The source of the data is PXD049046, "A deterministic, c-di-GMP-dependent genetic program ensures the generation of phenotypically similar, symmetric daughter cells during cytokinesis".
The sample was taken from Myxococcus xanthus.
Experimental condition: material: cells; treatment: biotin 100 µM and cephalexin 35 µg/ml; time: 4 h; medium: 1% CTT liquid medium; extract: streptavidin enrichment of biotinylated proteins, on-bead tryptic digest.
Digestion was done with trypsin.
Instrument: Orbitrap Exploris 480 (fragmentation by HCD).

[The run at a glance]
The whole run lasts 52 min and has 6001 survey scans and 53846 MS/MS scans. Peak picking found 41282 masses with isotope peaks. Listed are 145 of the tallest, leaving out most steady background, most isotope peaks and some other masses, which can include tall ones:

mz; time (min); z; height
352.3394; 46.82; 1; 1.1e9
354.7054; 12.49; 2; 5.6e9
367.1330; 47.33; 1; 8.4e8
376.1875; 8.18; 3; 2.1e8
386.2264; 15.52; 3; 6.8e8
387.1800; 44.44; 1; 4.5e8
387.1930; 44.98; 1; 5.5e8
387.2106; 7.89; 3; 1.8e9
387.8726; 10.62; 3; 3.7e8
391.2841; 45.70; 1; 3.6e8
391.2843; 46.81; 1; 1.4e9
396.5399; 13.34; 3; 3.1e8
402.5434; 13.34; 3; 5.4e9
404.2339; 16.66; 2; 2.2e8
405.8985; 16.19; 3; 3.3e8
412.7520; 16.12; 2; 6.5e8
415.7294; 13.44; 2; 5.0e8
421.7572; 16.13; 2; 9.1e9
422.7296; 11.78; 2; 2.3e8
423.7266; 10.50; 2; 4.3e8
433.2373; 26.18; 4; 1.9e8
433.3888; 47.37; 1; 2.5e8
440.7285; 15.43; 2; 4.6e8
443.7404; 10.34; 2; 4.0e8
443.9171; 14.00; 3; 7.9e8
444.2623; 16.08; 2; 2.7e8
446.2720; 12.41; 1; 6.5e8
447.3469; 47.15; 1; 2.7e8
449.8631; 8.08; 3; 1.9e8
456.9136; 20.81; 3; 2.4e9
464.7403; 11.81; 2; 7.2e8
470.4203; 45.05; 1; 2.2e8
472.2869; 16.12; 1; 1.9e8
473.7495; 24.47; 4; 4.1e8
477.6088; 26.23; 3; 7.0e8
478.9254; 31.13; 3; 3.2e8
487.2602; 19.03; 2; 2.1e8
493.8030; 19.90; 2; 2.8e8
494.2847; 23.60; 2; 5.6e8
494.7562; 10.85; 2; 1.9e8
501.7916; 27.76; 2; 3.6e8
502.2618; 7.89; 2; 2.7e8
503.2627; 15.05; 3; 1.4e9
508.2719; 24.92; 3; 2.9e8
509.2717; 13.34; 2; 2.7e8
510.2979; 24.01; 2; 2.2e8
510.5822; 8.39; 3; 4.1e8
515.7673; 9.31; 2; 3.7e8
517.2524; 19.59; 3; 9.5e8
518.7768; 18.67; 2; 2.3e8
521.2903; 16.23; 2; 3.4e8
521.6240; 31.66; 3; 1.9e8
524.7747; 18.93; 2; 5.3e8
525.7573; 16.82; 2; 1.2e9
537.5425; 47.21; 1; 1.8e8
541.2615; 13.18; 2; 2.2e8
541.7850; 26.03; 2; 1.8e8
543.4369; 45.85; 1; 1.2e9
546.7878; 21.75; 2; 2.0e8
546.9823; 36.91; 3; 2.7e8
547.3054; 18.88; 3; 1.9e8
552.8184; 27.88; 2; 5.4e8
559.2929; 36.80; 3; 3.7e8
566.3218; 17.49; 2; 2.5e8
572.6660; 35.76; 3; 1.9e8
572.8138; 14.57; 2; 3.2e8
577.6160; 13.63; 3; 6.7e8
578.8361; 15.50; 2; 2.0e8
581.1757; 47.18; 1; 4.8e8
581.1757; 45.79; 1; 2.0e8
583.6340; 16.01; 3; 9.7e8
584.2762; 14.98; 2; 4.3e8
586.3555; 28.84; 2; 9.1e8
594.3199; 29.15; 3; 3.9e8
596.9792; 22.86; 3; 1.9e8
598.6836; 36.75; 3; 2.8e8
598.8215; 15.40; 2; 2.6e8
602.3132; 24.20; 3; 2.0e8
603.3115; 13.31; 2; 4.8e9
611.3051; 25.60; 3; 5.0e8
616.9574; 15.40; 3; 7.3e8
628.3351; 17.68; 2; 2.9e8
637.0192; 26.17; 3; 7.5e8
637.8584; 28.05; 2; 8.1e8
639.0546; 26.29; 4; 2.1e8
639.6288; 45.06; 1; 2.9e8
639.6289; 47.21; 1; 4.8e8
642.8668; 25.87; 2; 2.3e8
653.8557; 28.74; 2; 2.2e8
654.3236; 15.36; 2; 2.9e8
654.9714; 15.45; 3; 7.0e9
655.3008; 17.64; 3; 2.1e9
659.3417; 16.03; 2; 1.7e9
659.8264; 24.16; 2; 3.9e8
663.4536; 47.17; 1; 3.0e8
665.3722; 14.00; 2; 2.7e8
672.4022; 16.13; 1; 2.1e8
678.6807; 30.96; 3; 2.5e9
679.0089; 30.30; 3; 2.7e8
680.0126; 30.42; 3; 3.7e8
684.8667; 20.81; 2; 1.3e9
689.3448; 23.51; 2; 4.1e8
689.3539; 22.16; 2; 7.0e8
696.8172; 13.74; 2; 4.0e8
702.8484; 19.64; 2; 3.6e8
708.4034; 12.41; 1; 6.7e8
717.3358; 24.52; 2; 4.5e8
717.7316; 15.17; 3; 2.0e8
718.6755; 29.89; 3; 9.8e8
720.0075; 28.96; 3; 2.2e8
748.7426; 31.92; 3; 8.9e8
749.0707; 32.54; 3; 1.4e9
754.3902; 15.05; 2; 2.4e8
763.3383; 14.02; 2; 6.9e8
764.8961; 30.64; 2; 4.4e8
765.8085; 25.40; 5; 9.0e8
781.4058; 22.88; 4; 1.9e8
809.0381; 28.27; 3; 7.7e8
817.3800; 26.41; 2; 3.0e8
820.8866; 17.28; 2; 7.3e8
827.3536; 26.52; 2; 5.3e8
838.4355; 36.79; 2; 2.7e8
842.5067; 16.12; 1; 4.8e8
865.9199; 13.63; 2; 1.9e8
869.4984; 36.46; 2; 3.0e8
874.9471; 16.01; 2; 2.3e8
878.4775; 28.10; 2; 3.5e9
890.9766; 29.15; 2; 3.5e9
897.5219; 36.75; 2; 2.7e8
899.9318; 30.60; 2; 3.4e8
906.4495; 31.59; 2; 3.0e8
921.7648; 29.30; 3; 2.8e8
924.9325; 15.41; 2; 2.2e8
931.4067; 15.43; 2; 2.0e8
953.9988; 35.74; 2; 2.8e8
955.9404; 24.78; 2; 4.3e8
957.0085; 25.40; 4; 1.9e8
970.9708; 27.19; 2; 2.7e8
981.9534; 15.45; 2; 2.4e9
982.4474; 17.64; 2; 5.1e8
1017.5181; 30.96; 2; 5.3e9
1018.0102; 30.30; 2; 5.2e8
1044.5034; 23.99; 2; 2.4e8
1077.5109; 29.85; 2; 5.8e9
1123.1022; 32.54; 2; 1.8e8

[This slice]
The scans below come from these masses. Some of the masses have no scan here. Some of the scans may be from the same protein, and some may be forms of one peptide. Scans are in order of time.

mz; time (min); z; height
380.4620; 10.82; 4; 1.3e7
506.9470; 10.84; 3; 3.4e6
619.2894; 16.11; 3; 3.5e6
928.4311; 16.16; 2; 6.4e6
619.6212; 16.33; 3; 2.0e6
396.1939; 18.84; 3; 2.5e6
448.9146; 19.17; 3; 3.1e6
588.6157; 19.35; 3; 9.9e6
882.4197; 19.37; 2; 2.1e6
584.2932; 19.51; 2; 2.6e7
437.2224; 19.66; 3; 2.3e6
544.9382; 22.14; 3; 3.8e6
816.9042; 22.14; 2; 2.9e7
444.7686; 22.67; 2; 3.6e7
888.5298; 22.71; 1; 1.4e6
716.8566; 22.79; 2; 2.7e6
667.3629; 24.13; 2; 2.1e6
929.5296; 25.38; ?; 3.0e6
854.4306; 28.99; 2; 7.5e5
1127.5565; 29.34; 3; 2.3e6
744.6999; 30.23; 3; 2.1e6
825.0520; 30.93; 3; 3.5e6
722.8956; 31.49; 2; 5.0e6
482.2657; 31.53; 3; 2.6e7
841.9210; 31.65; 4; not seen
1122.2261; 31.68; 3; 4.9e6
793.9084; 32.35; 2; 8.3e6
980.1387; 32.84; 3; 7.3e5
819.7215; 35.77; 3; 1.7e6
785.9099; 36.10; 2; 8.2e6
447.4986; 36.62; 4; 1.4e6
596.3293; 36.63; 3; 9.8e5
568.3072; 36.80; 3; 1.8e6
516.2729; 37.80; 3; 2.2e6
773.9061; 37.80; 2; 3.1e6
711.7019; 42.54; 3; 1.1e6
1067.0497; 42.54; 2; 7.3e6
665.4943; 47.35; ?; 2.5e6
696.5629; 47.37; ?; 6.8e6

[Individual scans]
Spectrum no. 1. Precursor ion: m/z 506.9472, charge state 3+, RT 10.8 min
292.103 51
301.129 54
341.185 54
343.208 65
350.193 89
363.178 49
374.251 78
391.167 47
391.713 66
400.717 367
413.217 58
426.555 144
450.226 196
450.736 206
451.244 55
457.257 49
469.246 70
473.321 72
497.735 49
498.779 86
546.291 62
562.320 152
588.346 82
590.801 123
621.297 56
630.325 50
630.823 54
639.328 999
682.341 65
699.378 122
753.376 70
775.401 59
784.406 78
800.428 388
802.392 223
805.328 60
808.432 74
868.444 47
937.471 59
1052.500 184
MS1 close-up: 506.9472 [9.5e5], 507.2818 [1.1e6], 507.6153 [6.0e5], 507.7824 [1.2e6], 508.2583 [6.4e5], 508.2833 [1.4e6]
Putative IDs:
#1 LKPKDEGYDVAKR	99%
Protein: Type VI secretion protein (MXAN_4808, Q1D304)
Assignments: 374.251 [y3], 473.321 [y4], 588.346 [y5], 808.432 [y7], 937.471 [y8], 469.246 [y8++], 1052.500 [y9], 590.801 [y10++], 639.328 [y11++], 426.555 [y11+++], 630.325 [y11-H2O++], 341.185 [PKD internal], 630.823 [y11-H2O++ isotope]

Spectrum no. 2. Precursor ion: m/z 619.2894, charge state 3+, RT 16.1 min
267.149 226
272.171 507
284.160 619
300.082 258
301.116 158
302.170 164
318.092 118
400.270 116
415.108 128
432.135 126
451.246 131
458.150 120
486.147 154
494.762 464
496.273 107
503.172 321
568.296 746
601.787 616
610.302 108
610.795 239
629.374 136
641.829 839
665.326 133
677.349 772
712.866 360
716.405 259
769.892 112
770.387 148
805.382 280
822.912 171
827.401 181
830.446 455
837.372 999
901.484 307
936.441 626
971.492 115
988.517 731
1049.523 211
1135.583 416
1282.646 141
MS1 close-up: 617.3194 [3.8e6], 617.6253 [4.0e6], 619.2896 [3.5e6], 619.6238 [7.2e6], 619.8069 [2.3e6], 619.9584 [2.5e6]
Putative IDs:
#1 DSDNAAFFSANSTQKPR	99%
Protein: Type VI secretion protein (MXAN_4808, Q1D304)
Assignments: 272.171 [y2], 400.270 [y3], 629.374 [y5], 716.405 [y6], 830.446 [y7], 901.484 [y8], 451.246 [y8++], 988.517 [y9], 494.762 [y9++], 1135.583 [y10], 568.296 [y10++], 1282.646 [y11], 641.829 [y11++], 677.349 [y12++], 712.866 [y13++], 769.892 [y14++], 827.401 [y15++], 318.092 [b3], 432.135 [b4], 503.172 [b5], 971.492 [y9-NH3], 300.082 [b3-H2O], 415.108 [b4-NH3], 486.147 [b5-NH3], 301.116 [DNA internal], 770.387 [y14++ isotope]

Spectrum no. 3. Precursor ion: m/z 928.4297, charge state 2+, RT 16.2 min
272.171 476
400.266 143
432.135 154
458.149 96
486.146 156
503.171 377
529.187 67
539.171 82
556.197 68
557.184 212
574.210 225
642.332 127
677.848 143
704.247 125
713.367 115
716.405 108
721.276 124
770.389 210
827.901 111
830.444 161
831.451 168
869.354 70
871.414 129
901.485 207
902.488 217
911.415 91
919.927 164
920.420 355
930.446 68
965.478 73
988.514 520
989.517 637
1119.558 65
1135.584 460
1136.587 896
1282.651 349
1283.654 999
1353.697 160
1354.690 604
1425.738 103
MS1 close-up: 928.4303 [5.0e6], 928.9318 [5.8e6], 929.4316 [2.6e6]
Same neutral mass as scan 2, at another charge and at about the same time. Shared peaks include scan 2's y2, y3, y6, y7, y8, y9, y10 and y11.
Putative IDs:
#1 DSDNAAFFSANSTQKPR	99%
Protein: Type VI secretion protein (MXAN_4808, Q1D304)
Assignments: 272.171 [y2], 400.266 [y3], 716.405 [y6], 830.444 [y7], 901.485 [y8], 988.514 [y9], 1135.584 [y10], 1282.651 [y11], 1353.697 [y12], 432.135 [b4], 503.171 [b5], 574.210 [b6], 721.276 [b7], 486.146 [b5-NH3], 556.197 [b6-H2O], 557.184 [b6-NH3], 704.247 [b7-NH3], 831.451 [y7 isotope], 902.488 [y8 isotope], 989.517 [y9 isotope]

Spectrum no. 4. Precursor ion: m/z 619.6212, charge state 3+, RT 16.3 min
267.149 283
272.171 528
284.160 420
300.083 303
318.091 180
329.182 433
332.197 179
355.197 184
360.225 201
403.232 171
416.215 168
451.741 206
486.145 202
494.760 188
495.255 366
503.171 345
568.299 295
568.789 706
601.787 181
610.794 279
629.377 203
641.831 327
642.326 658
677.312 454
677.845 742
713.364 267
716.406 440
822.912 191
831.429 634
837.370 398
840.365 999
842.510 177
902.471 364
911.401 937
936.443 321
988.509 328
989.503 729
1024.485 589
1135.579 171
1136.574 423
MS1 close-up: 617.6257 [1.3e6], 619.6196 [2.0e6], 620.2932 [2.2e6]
Compared with scan 2, the neutral mass is about 1.00 Da heavier. Recurring here: scan 2's b3, b5, y2, y5 and y6. Shifted by that mass, divided by the ion's charge: that scan's y7 to 831.429, y8 to 902.471, y8++ to 451.741, y9 to 989.503, y9++ to 495.255.
Putative IDs:
#1 DSDNAAFFSAN(deam)STQKPR	99%
Protein: Type VI secretion protein (MXAN_4808, Q1D304)
Assignments: 272.171 [y2], 629.377 [y5], 716.406 [y6], 831.429 [y7], 416.215 [y7++], 902.471 [y8], 451.741 [y8++], 989.503 [y9], 495.255 [y9++], 1136.574 [y10], 568.789 [y10++], 642.326 [y11++], 677.845 [y12++], 713.364 [y13++], 318.091 [b3], 503.171 [b5], 300.083 [b3-H2O], 486.145 [b5-NH3]

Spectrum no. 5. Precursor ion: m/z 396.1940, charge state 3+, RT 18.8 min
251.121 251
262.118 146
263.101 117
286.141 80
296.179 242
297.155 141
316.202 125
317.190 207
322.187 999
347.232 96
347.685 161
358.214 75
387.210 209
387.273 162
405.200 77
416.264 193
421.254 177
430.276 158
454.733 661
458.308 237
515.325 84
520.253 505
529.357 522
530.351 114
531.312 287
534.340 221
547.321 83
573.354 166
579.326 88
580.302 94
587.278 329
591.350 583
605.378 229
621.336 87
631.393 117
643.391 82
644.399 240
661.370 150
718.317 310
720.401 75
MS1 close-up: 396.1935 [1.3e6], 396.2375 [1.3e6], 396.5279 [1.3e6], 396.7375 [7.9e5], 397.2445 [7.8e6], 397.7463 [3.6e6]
Putative IDs:
#1 FMVDRTDFR	95%
Protein: Type VI secretion protein (MXAN_4808, Q1D304)
Assignments: 322.187 [y2], 347.685 [y5++], 405.200 [y6++], 454.733 [y7++], 520.253 [y8++], 251.121 [a2]

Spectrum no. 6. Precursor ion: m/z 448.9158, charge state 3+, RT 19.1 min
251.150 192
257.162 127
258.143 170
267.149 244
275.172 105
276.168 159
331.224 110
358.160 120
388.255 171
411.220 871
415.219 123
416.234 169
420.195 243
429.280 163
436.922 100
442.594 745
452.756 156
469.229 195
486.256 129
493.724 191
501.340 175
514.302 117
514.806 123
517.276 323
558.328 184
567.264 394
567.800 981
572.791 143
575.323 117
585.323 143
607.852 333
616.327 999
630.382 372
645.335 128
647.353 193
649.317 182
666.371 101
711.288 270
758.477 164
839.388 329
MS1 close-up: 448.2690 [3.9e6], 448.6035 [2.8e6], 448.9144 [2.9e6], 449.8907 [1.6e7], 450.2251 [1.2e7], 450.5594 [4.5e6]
Putative IDs:
#1 IPTEVMLTERR	90%
Protein: Type VI secretion protein (MXAN_4808, Q1D304)
Assignments: 331.224 [y2], 452.756 [y7++], 517.276 [y8++], 567.800 [y9++], 616.327 [y10++], 411.220 [y10+++]
Probable co-eluting peptide: KVEEVKELLQK, 3+, precursor 448.27. Ions: 275.172 [y2], 388.255 [y3], 486.256 [b4], 501.340 [y4], 585.323 [b5], 630.382 [y5], 758.477 [y6]

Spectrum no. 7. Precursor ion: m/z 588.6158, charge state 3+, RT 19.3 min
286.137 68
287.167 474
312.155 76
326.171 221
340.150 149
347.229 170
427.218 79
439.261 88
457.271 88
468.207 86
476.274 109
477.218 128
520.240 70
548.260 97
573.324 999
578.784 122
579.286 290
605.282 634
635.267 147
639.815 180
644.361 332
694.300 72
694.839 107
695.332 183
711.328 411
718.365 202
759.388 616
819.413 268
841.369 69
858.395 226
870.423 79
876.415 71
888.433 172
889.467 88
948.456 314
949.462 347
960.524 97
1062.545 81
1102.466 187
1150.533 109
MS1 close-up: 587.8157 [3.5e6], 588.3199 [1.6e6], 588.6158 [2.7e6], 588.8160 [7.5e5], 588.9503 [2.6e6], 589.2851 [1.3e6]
Putative IDs:
#1 EDLQKDFEDAPEVTK	99%
Protein: Type VI secretion protein (MXAN_4808, Q1D304)
Assignments: 347.229 [y3], 476.274 [y4], 573.324 [y5], 287.167 [y5++], 644.361 [y6], 759.388 [y7], 888.433 [y8], 1150.533 [y10], 639.815 [y11++], 876.415 [b7], 870.423 [y8-H2O], 694.839 [y12-H2O++], 695.332 [y12-NH3++], 340.150 [b3-H2O], 468.207 [b4-H2O], 711.328 [b6-H2O], 858.395 [b7-H2O], 1102.466 [b9-H2O], 326.171 [PEV internal], 427.218 [PEVT internal], 520.240 [KDFE internal]

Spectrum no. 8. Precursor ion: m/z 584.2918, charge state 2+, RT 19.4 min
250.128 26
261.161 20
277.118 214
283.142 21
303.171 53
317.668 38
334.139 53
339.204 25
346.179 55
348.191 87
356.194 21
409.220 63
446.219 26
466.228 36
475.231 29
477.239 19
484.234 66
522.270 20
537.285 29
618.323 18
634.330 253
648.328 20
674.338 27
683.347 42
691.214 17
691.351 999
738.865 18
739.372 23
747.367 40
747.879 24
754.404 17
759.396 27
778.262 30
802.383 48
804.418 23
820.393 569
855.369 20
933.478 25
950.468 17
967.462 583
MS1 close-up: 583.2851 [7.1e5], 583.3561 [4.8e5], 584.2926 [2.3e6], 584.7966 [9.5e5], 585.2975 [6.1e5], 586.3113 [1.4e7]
Putative IDs:
#1 SLFEGPQYAR	99%
Protein: Type VI secretion protein (MXAN_4808, Q1D304)
Assignments: 409.220 [y3], 634.330 [y5], 317.668 [y5++], 691.351 [y6], 346.179 [y6++], 820.393 [y7], 967.462 [y8], 484.234 [y8++], 348.191 [b3], 477.239 [b4], 802.383 [y7-H2O], 475.231 [y8-H2O++], 261.161 [LF internal], 277.118 [FE internal], 283.142 [GPQ internal], 334.139 [FEG internal]

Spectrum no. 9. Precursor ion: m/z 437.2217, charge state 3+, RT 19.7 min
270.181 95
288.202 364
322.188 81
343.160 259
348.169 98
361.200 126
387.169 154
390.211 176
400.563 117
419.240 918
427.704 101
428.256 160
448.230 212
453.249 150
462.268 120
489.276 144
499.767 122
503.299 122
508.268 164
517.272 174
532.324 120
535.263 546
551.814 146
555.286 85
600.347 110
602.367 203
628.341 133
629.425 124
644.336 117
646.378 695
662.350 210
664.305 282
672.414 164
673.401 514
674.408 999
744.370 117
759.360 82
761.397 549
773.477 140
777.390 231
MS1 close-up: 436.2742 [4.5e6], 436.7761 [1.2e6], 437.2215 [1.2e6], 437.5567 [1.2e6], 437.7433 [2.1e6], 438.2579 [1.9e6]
Putative IDs:
#1 EFQKLESSWR	99%
Protein: Type VI secretion protein (MXAN_4808, Q1D304)
Assignments: 361.200 [y2], 448.230 [y3], 535.263 [y4], 664.305 [y5], 777.390 [y6], 453.249 [y7++], 517.272 [y8++], 508.268 [y8-H2O++], 387.169 [b3-H2O], 628.341 [b5-H2O]

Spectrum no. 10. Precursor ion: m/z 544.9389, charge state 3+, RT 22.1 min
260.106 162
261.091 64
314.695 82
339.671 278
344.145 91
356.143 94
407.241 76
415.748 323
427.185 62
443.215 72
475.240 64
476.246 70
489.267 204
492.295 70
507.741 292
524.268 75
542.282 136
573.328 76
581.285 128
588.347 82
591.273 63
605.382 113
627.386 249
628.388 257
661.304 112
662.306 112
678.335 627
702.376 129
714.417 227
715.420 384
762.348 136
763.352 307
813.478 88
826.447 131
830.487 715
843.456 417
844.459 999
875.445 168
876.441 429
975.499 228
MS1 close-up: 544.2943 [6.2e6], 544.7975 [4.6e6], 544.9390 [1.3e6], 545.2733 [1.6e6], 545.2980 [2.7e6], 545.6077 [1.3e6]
Putative IDs:
#1 VVVEDVEGQPGWYR	90%
Protein: Type VI secretion protein (MXAN_4808, Q1D304)
Assignments: 524.268 [y3], 581.285 [y4], 678.335 [y5], 339.671 [y5++], 542.282 [b5], 661.304 [y5-NH3]

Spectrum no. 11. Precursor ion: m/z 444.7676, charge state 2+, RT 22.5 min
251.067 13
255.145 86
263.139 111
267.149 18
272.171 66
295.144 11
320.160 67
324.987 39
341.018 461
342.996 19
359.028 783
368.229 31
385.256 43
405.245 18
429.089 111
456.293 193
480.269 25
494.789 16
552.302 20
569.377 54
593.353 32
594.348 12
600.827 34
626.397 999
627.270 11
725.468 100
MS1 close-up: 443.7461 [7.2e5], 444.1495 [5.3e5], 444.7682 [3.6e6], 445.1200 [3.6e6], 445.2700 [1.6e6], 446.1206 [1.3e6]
Putative IDs:
#1 YVGLALPR	99%
Protein: Type VI secretion protein (MXAN_4808, Q1D304)
Assignments: 272.171 [y2], 385.256 [y3], 456.293 [y4], 569.377 [y5], 626.397 [y6], 725.468 [y7], 263.139 [b2], 320.160 [b3], 255.145 [y2-NH3], 368.229 [y3-NH3]

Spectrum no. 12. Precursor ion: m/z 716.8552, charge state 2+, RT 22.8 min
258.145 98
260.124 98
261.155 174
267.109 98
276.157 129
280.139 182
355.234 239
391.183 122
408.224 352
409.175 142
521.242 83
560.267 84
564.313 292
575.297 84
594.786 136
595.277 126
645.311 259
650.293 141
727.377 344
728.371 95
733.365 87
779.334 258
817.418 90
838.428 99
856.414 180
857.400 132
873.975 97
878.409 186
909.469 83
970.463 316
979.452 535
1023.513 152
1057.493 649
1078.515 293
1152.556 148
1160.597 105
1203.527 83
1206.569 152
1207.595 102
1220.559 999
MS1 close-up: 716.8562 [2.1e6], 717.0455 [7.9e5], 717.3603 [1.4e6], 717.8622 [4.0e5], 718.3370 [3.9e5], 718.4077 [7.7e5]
Putative IDs:
#1 LVYSNEYGVFGGK	99%
Protein: Type VI secretion protein (MXAN_4808, Q1D304)
Assignments: 261.155 [y3], 408.224 [y4], 564.313 [y6], 727.377 [y7], 856.414 [y8], 970.463 [y9], 1057.493 [y10], 1220.559 [y11], 1203.527 [y11-NH3], 560.267 [b5-NH3]

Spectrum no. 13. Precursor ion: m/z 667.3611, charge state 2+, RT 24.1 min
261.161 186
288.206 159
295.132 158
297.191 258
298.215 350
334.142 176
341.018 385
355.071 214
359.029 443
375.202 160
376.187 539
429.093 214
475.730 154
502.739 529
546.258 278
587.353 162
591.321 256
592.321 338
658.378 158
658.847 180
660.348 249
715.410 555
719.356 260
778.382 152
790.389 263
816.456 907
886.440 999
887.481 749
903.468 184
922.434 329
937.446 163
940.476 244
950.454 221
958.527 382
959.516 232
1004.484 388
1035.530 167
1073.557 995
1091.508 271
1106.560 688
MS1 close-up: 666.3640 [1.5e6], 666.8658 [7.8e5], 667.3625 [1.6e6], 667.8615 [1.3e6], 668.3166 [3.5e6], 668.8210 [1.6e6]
Putative IDs:
#1 LFDAATGALVAER	99%
Protein: WD domain G-beta repeat protein (BHS09_03805, A0AAE6FVN5)
Assignments: 375.202 [y3], 587.353 [y5], 658.378 [y6], 715.410 [y7], 816.456 [y8], 887.481 [y9], 958.527 [y10], 1073.557 [y11], 261.161 [b2], 376.187 [b3], 959.516 [b10], 658.847 [p-NH3++]

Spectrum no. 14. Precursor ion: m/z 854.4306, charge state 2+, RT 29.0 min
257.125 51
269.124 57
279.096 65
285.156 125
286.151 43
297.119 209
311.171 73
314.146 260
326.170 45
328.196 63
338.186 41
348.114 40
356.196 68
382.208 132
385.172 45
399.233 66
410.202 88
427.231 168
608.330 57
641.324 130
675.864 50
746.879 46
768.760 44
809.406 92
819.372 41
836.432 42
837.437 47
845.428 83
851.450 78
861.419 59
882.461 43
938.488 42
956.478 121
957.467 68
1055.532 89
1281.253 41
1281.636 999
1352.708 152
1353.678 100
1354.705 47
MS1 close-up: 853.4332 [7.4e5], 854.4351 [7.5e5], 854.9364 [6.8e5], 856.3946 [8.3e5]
Putative IDs:
#1 IGNAAPEVFGEESFLK	90%
Protein: Type VI secretion protein (MXAN_4808, Q1D304)
Assignments: 809.406 [y7], 1055.532 [y9], 1281.636 [y11], 641.324 [y11++], 285.156 [b3], 356.196 [b4], 427.231 [b5], 956.478 [b10], 338.186 [b4-H2O], 410.202 [b5-NH3], 328.196 [a4], 399.233 [a5], 845.428 [p-H2O++], 257.125 [NAA internal], 314.146 [GNAA internal], 326.170 [PEV internal]

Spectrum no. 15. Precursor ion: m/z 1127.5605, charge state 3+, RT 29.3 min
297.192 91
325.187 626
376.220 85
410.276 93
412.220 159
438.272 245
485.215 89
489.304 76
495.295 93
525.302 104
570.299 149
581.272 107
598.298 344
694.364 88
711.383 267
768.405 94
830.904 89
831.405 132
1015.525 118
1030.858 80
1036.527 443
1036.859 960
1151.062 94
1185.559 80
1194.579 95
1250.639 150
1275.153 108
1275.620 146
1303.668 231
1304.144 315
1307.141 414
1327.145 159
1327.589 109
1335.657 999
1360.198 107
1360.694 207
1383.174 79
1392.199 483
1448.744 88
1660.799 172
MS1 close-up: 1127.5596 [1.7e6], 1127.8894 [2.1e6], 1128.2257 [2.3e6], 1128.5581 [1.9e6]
Putative IDs:
#1 WSPNIIGPQSGGAVENLPLHQYEAM(ox)GEIQTK	90%
Protein: Type VI secretion protein (MXAN_4808, Q1D304)
Assignments: 376.220 [y3], 489.304 [y4], 1185.559 [y10], 1660.799 [y14], 830.904 [y14++], 1151.062 [y21++], 1307.141 [y24++], 1335.657 [y25++], 1392.199 [y26++], 1448.744 [y27++], 1036.527 [y29+++], 485.215 [b4], 598.298 [b5], 711.383 [b6], 768.405 [b7], 1194.579 [b12], 1327.145 [y25-NH3++], 1360.198 [y26-CH4SO++], 1383.174 [y26-H2O++], 581.272 [b5-NH3], 694.364 [b6-NH3], 325.187 [PNI internal], 412.220 [SPNI internal], 438.272 [PNII internal], 495.295 [PNIIG internal], 831.405 [y14++ isotope], 1036.859 [y29+++ isotope], 1360.694 [y26-CH4SO++ isotope]

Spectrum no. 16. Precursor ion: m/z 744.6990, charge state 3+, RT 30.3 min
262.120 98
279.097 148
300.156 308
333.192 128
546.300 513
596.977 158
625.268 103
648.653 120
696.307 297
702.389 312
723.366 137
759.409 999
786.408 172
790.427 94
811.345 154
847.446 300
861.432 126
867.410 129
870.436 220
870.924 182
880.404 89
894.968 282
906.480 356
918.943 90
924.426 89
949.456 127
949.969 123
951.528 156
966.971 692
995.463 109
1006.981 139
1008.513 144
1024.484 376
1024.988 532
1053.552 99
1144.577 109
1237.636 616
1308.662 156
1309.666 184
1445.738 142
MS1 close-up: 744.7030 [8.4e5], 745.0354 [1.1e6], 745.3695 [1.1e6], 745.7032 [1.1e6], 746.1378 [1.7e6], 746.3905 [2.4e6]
Putative IDs:
#1 AIDPNFEHAPSFFGGVGNLSR	99%
Protein: Membrane protein insertase YidC (yidC, Q1CVG1)
Assignments: 546.300 [y5], 702.389 [y7], 759.409 [y8], 906.480 [y9], 1053.552 [y10], 1237.636 [y12], 1308.662 [y13], 1445.738 [y14], 723.366 [y14++], 861.432 [y16++], 966.971 [y18++], 1024.484 [y19++], 300.156 [b3], 924.426 [b8], 995.463 [b9], 262.120 [NF internal], 696.307 [PNFEHA internal], 1024.988 [y19++ isotope], 1309.666 [y13 isotope]

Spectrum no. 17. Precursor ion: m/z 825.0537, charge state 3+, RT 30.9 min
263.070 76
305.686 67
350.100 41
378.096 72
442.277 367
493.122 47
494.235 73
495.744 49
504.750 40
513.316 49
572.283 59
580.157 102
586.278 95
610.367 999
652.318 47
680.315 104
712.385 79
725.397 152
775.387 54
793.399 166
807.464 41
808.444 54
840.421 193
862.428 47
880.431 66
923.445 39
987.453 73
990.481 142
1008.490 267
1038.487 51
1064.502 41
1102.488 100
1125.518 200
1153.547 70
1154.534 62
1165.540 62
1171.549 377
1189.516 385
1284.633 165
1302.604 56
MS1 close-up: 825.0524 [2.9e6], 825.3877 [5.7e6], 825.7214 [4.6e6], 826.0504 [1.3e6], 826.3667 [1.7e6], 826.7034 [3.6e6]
Putative IDs:
#1 ELNHWLSQYISDM(ox)DDPAPAVR	99%
Protein: Type VI secretion protein (MXAN_4808, Q1D304)
Assignments: 442.277 [y4], 513.316 [y5], 610.367 [y6], 305.686 [y6++], 725.397 [y7], 840.421 [y8], 987.453 [y9], 1102.488 [y10], 1189.516 [y11], 1302.604 [y12], 494.235 [b4], 680.315 [b5], 793.399 [b6], 880.431 [b7], 1008.490 [b8], 504.750 [b8++], 1171.549 [b9], 586.278 [b9++], 1284.633 [b10], 1038.487 [y10-CH4SO], 1125.518 [y11-CH4SO], 775.387 [b6-H2O], 862.428 [b7-H2O], 495.744 [b8-H2O++], 1153.547 [b9-H2O], 1154.534 [b9-NH3], 652.318 [a5], 263.070 [DM(ox) internal], 350.100 [SDM(ox) internal], 378.096 [DM(ox)D internal], 493.122 [DM(ox)DD internal]

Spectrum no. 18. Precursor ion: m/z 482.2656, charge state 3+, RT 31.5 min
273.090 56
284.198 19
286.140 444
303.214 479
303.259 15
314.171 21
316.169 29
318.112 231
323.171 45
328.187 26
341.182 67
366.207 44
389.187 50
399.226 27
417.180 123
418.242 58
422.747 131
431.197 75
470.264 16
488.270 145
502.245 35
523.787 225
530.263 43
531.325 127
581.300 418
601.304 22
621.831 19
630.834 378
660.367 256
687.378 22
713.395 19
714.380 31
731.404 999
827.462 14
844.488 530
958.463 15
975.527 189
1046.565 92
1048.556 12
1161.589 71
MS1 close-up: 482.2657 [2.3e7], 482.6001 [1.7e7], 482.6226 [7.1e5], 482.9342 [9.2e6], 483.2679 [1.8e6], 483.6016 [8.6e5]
Putative IDs:
#1 ALVDAMIAEIDKR	99%
Protein: Type VI secretion protein (MXAN_4808, Q1D304)
Assignments: 303.214 [y2], 418.242 [y3], 531.325 [y4], 660.367 [y5], 731.404 [y6], 366.207 [y6++], 844.488 [y7], 422.747 [y7++], 975.527 [y8], 488.270 [y8++], 1046.565 [y9], 523.787 [y9++], 1161.589 [y10], 581.300 [y10++], 630.834 [y11++], 687.378 [y12++], 284.198 [b3], 399.226 [b4], 470.264 [b5], 601.304 [b6], 714.380 [b7], 713.395 [y6-H2O], 827.462 [y7-NH3], 621.831 [y11-H2O++], 286.140 [VDA internal], 314.171 [IAE internal], 316.169 [AMI internal], 318.112 [DAM internal], 328.187 [LVD internal], 417.180 [VDAM internal], 431.197 [DAMI internal]

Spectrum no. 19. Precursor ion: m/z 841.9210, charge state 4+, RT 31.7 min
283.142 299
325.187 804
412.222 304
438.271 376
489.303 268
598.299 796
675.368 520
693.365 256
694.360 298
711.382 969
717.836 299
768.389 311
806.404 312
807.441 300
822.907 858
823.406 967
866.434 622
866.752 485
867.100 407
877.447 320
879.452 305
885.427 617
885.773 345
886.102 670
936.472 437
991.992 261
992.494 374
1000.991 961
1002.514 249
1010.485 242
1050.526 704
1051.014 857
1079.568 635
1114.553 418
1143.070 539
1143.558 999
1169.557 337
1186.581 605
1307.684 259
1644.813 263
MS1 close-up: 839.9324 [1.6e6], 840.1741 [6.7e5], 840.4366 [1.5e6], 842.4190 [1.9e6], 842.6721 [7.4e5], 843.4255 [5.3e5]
Relative to scan 15, the neutral mass is about 16.00 Da lighter. Shared peaks include that scan's b5, b6 and y4. Shifted by that mass, divided by the ion's charge: scan 15's y10 to 1169.557, y14 to 1644.813, y14++ to 822.907, y21++ to 1143.070.
Putative IDs:
#1 WSPNIIGPQSGGAVENLPLHQYEAMGEIQTK	99%
Protein: Type VI secretion protein (MXAN_4808, Q1D304)
Assignments: 489.303 [y4], 675.368 [y6], 806.404 [y7], 877.447 [y8], 1169.557 [y10], 717.836 [y12++], 1644.813 [y14], 822.907 [y14++], 879.452 [y15++], 936.472 [y16++], 1000.991 [y17++], 1050.526 [y18++], 1114.553 [y20++], 1143.070 [y21++], 1186.581 [y22++], 866.434 [y24+++], 885.427 [y25+++], 598.299 [b5], 711.382 [b6], 991.992 [y17-H2O++], 693.365 [b6-H2O], 694.360 [b6-NH3], 283.142 [GPQ internal], 325.187 [PNI internal], 412.222 [SPNI internal], 438.271 [PNII internal], 823.406 [y14++ isotope], 992.494 [y17-H2O++ isotope]

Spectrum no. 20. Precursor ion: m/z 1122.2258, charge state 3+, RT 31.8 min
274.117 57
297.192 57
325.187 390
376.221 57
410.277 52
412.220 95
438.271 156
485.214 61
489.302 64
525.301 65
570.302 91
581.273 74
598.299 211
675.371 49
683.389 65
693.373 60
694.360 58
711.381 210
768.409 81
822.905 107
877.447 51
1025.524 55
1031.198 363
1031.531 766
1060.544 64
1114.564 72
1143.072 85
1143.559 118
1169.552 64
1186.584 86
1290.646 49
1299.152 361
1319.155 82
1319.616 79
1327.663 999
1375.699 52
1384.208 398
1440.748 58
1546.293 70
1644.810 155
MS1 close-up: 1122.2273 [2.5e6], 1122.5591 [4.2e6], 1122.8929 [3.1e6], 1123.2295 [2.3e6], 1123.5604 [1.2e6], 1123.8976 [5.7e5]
The same neutral mass as scan 19, in a different charge state and at about the same time. The peaks in common include scan 19's y6, y8, y10, y14, y14++, y20++, y21++ and y22++.
Putative IDs:
#1 WSPNIIGPQSGGAVENLPLHQYEAMGEIQTK	90%
Protein: Type VI secretion protein (MXAN_4808, Q1D304)
Assignments: 376.221 [y3], 489.302 [y4], 675.371 [y6], 877.447 [y8], 1169.552 [y10], 1644.810 [y14], 822.905 [y14++], 1114.564 [y20++], 1143.072 [y21++], 1186.584 [y22++], 1299.152 [y24++], 1327.663 [y25++], 1384.208 [y26++], 1440.748 [y27++], 1546.293 [y29++], 1031.198 [y29+++], 274.117 [b2], 485.214 [b4], 598.299 [b5], 711.381 [b6], 768.409 [b7], 1290.646 [y24-NH3++], 1319.155 [y25-NH3++], 1375.699 [y26-NH3++], 581.273 [b5-NH3], 693.373 [b6-H2O], 694.360 [b6-NH3], 1025.524 [b20-H2O++], 570.302 [a5], 683.389 [a6], 325.187 [PNI internal], 412.220 [SPNI internal], 438.271 [PNII internal], 1031.531 [y29+++ isotope]

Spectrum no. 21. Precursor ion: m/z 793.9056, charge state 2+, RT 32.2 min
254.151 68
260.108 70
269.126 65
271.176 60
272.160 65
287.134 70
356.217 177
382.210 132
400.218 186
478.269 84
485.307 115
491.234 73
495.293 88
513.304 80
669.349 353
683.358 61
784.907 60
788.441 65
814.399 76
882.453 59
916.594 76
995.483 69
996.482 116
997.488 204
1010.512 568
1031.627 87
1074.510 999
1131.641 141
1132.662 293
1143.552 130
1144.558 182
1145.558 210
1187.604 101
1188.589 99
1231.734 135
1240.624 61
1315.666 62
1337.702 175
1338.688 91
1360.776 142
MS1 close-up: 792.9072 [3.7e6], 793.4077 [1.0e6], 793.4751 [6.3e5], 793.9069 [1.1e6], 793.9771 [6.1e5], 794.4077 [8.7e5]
Putative IDs:
#1 LGTQLPYMFIM(ox)TR	85%
#2 something else	15%
Protein: Type VI secretion protein (MXAN_4808, Q1D304)
Assignments: 683.358 [y5], 814.399 [y6], 1074.510 [y8], 1187.604 [y9], 1315.666 [y10], 272.160 [b3], 400.218 [b4], 513.304 [b5], 1010.512 [y8-CH4SO], 254.151 [b3-H2O], 382.210 [b4-H2O], 495.293 [b5-H2O], 485.307 [a5], 784.907 [p-H2O++], 269.126 [GTQ-H2O internal], 287.134 [GTQ internal]

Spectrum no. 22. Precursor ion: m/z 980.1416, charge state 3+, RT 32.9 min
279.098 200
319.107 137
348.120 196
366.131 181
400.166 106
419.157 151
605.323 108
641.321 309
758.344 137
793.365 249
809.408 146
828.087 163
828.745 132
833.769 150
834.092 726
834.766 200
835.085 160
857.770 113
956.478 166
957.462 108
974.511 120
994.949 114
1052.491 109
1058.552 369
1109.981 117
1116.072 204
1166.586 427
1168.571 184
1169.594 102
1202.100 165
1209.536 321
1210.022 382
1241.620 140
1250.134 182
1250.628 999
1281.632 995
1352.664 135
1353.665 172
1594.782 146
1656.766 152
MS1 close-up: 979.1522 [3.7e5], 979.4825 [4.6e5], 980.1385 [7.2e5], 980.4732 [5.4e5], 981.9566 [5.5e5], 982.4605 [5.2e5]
Putative IDs:
#1 C(cam)ASVAAM(ox)AHAPFIGNAAPEVFGEESFLK via the M+1 peak	90%
Protein: Type VI secretion protein (MXAN_4808, Q1D304)
Assignments: 809.408 [y7], 956.478 [y8], 1281.632 [y11], 641.321 [y11++], 1352.664 [y12], 1594.782 [y15], 1116.072 [y21++], 1353.665 [y26++], 319.107 [b3], 793.365 [b16++], 1656.766 [b17], 605.323 [y5-H2O], 1166.586 [y10-H2O], 400.166 [b4-H2O]

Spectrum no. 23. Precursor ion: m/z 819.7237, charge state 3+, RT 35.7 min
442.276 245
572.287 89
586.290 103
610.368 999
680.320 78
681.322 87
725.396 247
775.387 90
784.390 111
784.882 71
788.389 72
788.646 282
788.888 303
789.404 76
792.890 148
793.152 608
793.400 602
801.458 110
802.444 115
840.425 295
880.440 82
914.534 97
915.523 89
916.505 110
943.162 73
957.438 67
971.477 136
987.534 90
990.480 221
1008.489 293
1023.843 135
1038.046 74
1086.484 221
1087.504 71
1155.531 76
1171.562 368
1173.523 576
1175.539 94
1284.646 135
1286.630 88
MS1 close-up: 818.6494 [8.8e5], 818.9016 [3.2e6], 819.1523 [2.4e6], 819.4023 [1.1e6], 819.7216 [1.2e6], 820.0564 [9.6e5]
Relative to scan 17, this peptide measures about 15.99 Da lighter. Shared peaks include that scan's b8, b9, b9++, b10, y4, y6, y7 and y8. Moved by the same mass: scan 17's y9 to 971.477, y10 to 1086.484, y11 to 1173.523, y12 to 1286.630.
Putative IDs:
#1 ELNHWLSQYISDMDDPAPAVR	99%
Protein: Type VI secretion protein (MXAN_4808, Q1D304)
Assignments: 442.276 [y4], 610.368 [y6], 725.396 [y7], 840.425 [y8], 971.477 [y9], 1086.484 [y10], 1173.523 [y11], 1286.630 [y12], 680.320 [b5], 793.400 [b6], 880.440 [b7], 1008.489 [b8], 1171.562 [b9], 586.290 [b9++], 1284.646 [b10], 1155.531 [y11-H2O], 775.387 [b6-H2O], 990.480 [b8-H2O]

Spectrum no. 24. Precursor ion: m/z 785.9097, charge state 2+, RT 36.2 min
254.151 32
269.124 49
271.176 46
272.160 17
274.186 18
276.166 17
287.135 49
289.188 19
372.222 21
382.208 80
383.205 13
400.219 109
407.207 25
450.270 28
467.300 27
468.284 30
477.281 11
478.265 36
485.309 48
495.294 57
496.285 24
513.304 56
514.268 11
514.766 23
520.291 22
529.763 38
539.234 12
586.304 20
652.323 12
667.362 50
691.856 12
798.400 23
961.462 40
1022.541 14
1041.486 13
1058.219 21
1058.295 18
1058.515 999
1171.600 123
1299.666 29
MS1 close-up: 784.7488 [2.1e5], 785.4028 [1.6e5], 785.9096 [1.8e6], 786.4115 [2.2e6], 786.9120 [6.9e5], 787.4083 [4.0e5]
Against scan 21, the neutral mass is about 15.99 Da lighter. The peaks in common include scan 21's b3, b4 and b5. Shifted by that mass: scan 21's y5 to 667.362, y6 to 798.400, y8 to 1058.515, y9 to 1171.600, y10 to 1299.666.
Putative IDs:
#1 LGTQLPYMFIMTR	99%
Protein: Type VI secretion protein (MXAN_4808, Q1D304)
Assignments: 276.166 [y2], 407.207 [y3], 520.291 [y4], 667.362 [y5], 798.400 [y6], 961.462 [y7], 1058.515 [y8], 529.763 [y8++], 1171.600 [y9], 586.304 [y9++], 1299.666 [y10], 272.160 [b3], 400.219 [b4], 513.304 [b5], 1041.486 [y8-NH3], 691.856 [y11-H2O++], 254.151 [b3-H2O], 382.208 [b4-H2O], 495.294 [b5-H2O], 372.222 [a4], 485.309 [a5], 269.124 [GTQ-H2O internal], 287.135 [GTQ internal], 539.234 [PYMF internal]

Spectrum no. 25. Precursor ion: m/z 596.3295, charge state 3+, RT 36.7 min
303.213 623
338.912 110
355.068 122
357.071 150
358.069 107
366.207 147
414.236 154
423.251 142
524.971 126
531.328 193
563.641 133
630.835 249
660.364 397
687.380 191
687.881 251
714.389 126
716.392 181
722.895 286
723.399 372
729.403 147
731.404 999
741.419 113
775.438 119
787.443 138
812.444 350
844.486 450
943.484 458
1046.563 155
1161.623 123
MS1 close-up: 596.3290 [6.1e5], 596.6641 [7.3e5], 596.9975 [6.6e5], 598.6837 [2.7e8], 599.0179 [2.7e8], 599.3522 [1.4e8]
Against scan 18, this peptide measures about 342.19 Da heavier. The peaks in common include that scan's y4, y5, y6, y6++, y7, y9, y11++ and y12++. Shifted by that mass: that scan's b4 to 741.419 (b7 here), b5 to 812.444 (b8 here), b6 to 943.484 (b9 here).
Putative IDs:
#1 VDKALVDAMIAEIDKR	99%
Protein: Type VI secretion protein (MXAN_4808, Q1D304)
Assignments: 303.213 [y2], 531.328 [y4], 660.364 [y5], 731.404 [y6], 366.207 [y6++], 844.486 [y7], 1046.563 [y9], 630.835 [y11++], 687.380 [y12++], 722.895 [y13++], 414.236 [b4], 741.419 [b7], 812.444 [b8], 943.484 [b9], 714.389 [y6-NH3], 723.399 [b7-H2O], 687.881 [y12++ isotope]

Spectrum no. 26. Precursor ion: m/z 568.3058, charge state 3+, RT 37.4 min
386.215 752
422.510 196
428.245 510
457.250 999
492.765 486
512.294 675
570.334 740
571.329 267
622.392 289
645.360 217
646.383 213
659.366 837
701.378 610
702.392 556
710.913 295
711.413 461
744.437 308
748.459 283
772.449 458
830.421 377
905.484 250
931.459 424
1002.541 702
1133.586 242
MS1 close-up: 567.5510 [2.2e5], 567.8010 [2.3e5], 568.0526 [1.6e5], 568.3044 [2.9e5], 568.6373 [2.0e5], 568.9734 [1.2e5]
Putative IDs:
#1 RGVQAFITEMLAPNR	99%
Protein: Type VI secretion protein (MXAN_4808, Q1D304)
Assignments: 386.215 [y3], 457.250 [y4], 570.334 [y5], 701.378 [y6], 830.421 [y7], 931.459 [y8], 512.294 [b5], 659.366 [b6], 772.449 [b7], 1002.541 [b9], 1133.586 [b10], 428.245 [b8-H2O++], 492.765 [b9-H2O++]

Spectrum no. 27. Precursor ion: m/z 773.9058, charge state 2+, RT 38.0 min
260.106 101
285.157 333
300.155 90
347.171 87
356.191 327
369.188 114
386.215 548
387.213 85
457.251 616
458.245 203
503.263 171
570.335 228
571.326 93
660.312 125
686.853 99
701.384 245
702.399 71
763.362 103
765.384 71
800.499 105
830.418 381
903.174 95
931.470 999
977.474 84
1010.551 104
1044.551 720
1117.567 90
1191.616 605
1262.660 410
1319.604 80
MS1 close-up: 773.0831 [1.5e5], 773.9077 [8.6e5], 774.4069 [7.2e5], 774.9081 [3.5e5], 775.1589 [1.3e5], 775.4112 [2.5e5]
Compared with scan 26, this peptide measures about 156.10 Da lighter. Shared peaks include that scan's y3, y4, y5, y6, y7 and y8. Shifted by that mass: that scan's b5 to 356.191 (b4 here), b6 to 503.263 (b5 here), b10 to 977.474 (b9 here).
Putative IDs:
#1 GVQAFITEMLAPNR	99%
Protein: Type VI secretion protein (MXAN_4808, Q1D304)
Assignments: 386.215 [y3], 457.251 [y4], 570.335 [y5], 701.384 [y6], 830.418 [y7], 931.470 [y8], 1044.551 [y9], 1191.616 [y10], 1262.660 [y11], 285.157 [b3], 356.191 [b4], 503.263 [b5], 977.474 [b9], 369.188 [y3-NH3], 686.853 [y12-H2O++], 765.384 [p-NH3++], 347.171 [QAF internal]

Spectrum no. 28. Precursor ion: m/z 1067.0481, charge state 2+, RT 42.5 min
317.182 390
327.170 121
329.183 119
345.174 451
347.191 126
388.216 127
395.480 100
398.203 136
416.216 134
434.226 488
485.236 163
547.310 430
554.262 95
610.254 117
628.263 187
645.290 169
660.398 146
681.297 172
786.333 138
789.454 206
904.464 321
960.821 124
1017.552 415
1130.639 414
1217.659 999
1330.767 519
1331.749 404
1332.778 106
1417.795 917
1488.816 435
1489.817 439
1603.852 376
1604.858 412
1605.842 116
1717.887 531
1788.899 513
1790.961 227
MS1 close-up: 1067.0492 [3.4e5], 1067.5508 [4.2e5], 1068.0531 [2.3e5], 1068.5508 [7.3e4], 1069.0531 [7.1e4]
Putative IDs:
#1 STGVANDASLSLLDEILSEAK	99%
Protein: Type VI secretion protein (MXAN_4808, Q1D304)
Assignments: 347.191 [y3], 434.226 [y4], 547.310 [y5], 660.398 [y6], 904.464 [y8], 1017.552 [y9], 1130.639 [y10], 1217.659 [y11], 1330.767 [y12], 1417.795 [y13], 1488.816 [y14], 1603.852 [y15], 1717.887 [y16], 1788.899 [y17], 345.174 [b4], 416.216 [b5], 645.290 [b7], 329.183 [y3-H2O], 327.170 [b4-H2O], 398.203 [b5-H2O], 628.263 [b7-NH3], 786.333 [b9-NH3], 317.182 [a4], 1489.817 [y14 isotope], 1604.858 [y15 isotope]

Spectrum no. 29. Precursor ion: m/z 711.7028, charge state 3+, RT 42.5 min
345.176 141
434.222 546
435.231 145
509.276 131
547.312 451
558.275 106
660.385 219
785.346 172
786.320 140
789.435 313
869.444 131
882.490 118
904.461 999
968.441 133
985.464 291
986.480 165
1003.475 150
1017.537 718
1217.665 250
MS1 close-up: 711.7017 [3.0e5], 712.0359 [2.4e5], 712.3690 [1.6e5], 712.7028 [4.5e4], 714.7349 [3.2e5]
Same neutral mass as scan 28, in a different charge state and at about the same time. The peaks in common include scan 28's b4, y4, y5, y6, y8, y9 and y11.
Putative IDs:
#1 STGVANDASLSLLDEILSEAK	90%
Protein: Type VI secretion protein (MXAN_4808, Q1D304)
Assignments: 434.222 [y4], 547.312 [y5], 660.385 [y6], 789.435 [y7], 904.461 [y8], 1017.537 [y9], 509.276 [y9++], 1217.665 [y11], 345.176 [b4], 1003.475 [b11], 785.346 [b9-H2O], 786.320 [b9-NH3], 985.464 [b11-H2O]

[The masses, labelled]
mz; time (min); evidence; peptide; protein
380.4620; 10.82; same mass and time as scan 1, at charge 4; LKPKDEGYDVAKR; Type VI secretion protein (Q1D304)
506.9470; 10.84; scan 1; LKPKDEGYDVAKR; Type VI secretion protein (Q1D304)
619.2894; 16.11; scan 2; DSDNAAFFSANSTQKPR; Type VI secretion protein (Q1D304)
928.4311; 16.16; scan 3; DSDNAAFFSANSTQKPR; Type VI secretion protein (Q1D304)
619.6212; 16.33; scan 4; DSDNAAFFSAN(deam)STQKPR; Type VI secretion protein (Q1D304)
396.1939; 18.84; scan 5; FMVDRTDFR; Type VI secretion protein (Q1D304)
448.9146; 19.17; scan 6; IPTEVMLTERR; Type VI secretion protein (Q1D304)
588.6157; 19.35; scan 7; EDLQKDFEDAPEVTK; Type VI secretion protein (Q1D304)
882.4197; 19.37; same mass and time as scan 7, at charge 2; EDLQKDFEDAPEVTK; Type VI secretion protein (Q1D304)
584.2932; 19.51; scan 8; SLFEGPQYAR; Type VI secretion protein (Q1D304)
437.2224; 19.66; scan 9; EFQKLESSWR; Type VI secretion protein (Q1D304)
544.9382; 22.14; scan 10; VVVEDVEGQPGWYR; Type VI secretion protein (Q1D304)
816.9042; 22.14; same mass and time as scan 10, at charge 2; VVVEDVEGQPGWYR; Type VI secretion protein (Q1D304)
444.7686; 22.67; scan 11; YVGLALPR; Type VI secretion protein (Q1D304)
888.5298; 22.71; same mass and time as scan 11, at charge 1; YVGLALPR; Type VI secretion protein (Q1D304)
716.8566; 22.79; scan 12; LVYSNEYGVFGGK; Type VI secretion protein (Q1D304)
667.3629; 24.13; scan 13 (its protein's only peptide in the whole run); LFDAATGALVAER; WD domain G-beta repeat protein (A0AAE6FVN5) (rests on one peptide)
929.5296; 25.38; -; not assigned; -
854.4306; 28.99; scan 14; IGNAAPEVFGEESFLK; Type VI secretion protein (Q1D304)
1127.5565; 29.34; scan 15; WSPNIIGPQSGGAVENLPLHQYEAM(ox)GEIQTK; Type VI secretion protein (Q1D304)
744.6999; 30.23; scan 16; AIDPNFEHAPSFFGGVGNLSR; yidC
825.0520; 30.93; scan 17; ELNHWLSQYISDM(ox)DDPAPAVR; Type VI secretion protein (Q1D304)
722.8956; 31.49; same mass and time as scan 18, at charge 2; ALVDAMIAEIDKR; Type VI secretion protein (Q1D304)
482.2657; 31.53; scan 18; ALVDAMIAEIDKR; Type VI secretion protein (Q1D304)
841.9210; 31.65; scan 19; WSPNIIGPQSGGAVENLPLHQYEAMGEIQTK; Type VI secretion protein (Q1D304)
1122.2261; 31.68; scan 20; WSPNIIGPQSGGAVENLPLHQYEAMGEIQTK; Type VI secretion protein (Q1D304)
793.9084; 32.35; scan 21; LGTQLPYMFIM(ox)TR; Type VI secretion protein (Q1D304)
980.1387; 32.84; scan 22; C(cam)ASVAAM(ox)AHAPFIGNAAPEVFGEESFLK via the M+1 peak; Type VI secretion protein (Q1D304)
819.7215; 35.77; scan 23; ELNHWLSQYISDMDDPAPAVR; Type VI secretion protein (Q1D304)
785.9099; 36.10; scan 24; LGTQLPYMFIMTR; Type VI secretion protein (Q1D304)
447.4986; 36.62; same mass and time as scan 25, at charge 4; VDKALVDAMIAEIDKR; Type VI secretion protein (Q1D304)
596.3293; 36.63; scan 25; VDKALVDAMIAEIDKR; Type VI secretion protein (Q1D304)
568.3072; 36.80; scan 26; RGVQAFITEMLAPNR; Type VI secretion protein (Q1D304)
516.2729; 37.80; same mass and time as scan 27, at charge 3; GVQAFITEMLAPNR; Type VI secretion protein (Q1D304)
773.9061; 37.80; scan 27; GVQAFITEMLAPNR; Type VI secretion protein (Q1D304)
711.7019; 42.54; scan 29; STGVANDASLSLLDEILSEAK; Type VI secretion protein (Q1D304)
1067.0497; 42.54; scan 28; STGVANDASLSLLDEILSEAK; Type VI secretion protein (Q1D304)
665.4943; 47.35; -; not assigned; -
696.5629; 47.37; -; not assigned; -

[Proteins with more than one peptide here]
- Scans 1, 2, 3, 4, 5, 6, 7, 8, 9, 10, 11, 12, 14, 15, 17, 18, 19, 20, 21, 22, 23, 24, 25, 26, 27, 28 and 29: 20 peptides of Type VI secretion protein (MXAN_4808, Q1D304). These scans cover residues 10-57, 62-77, 90-99, 103-111, 124-138, 144-156, 180-207, 216-225, 237-244, 296-337, 354-370, 387-399, 424-444 and 454-467 of its 494 residues.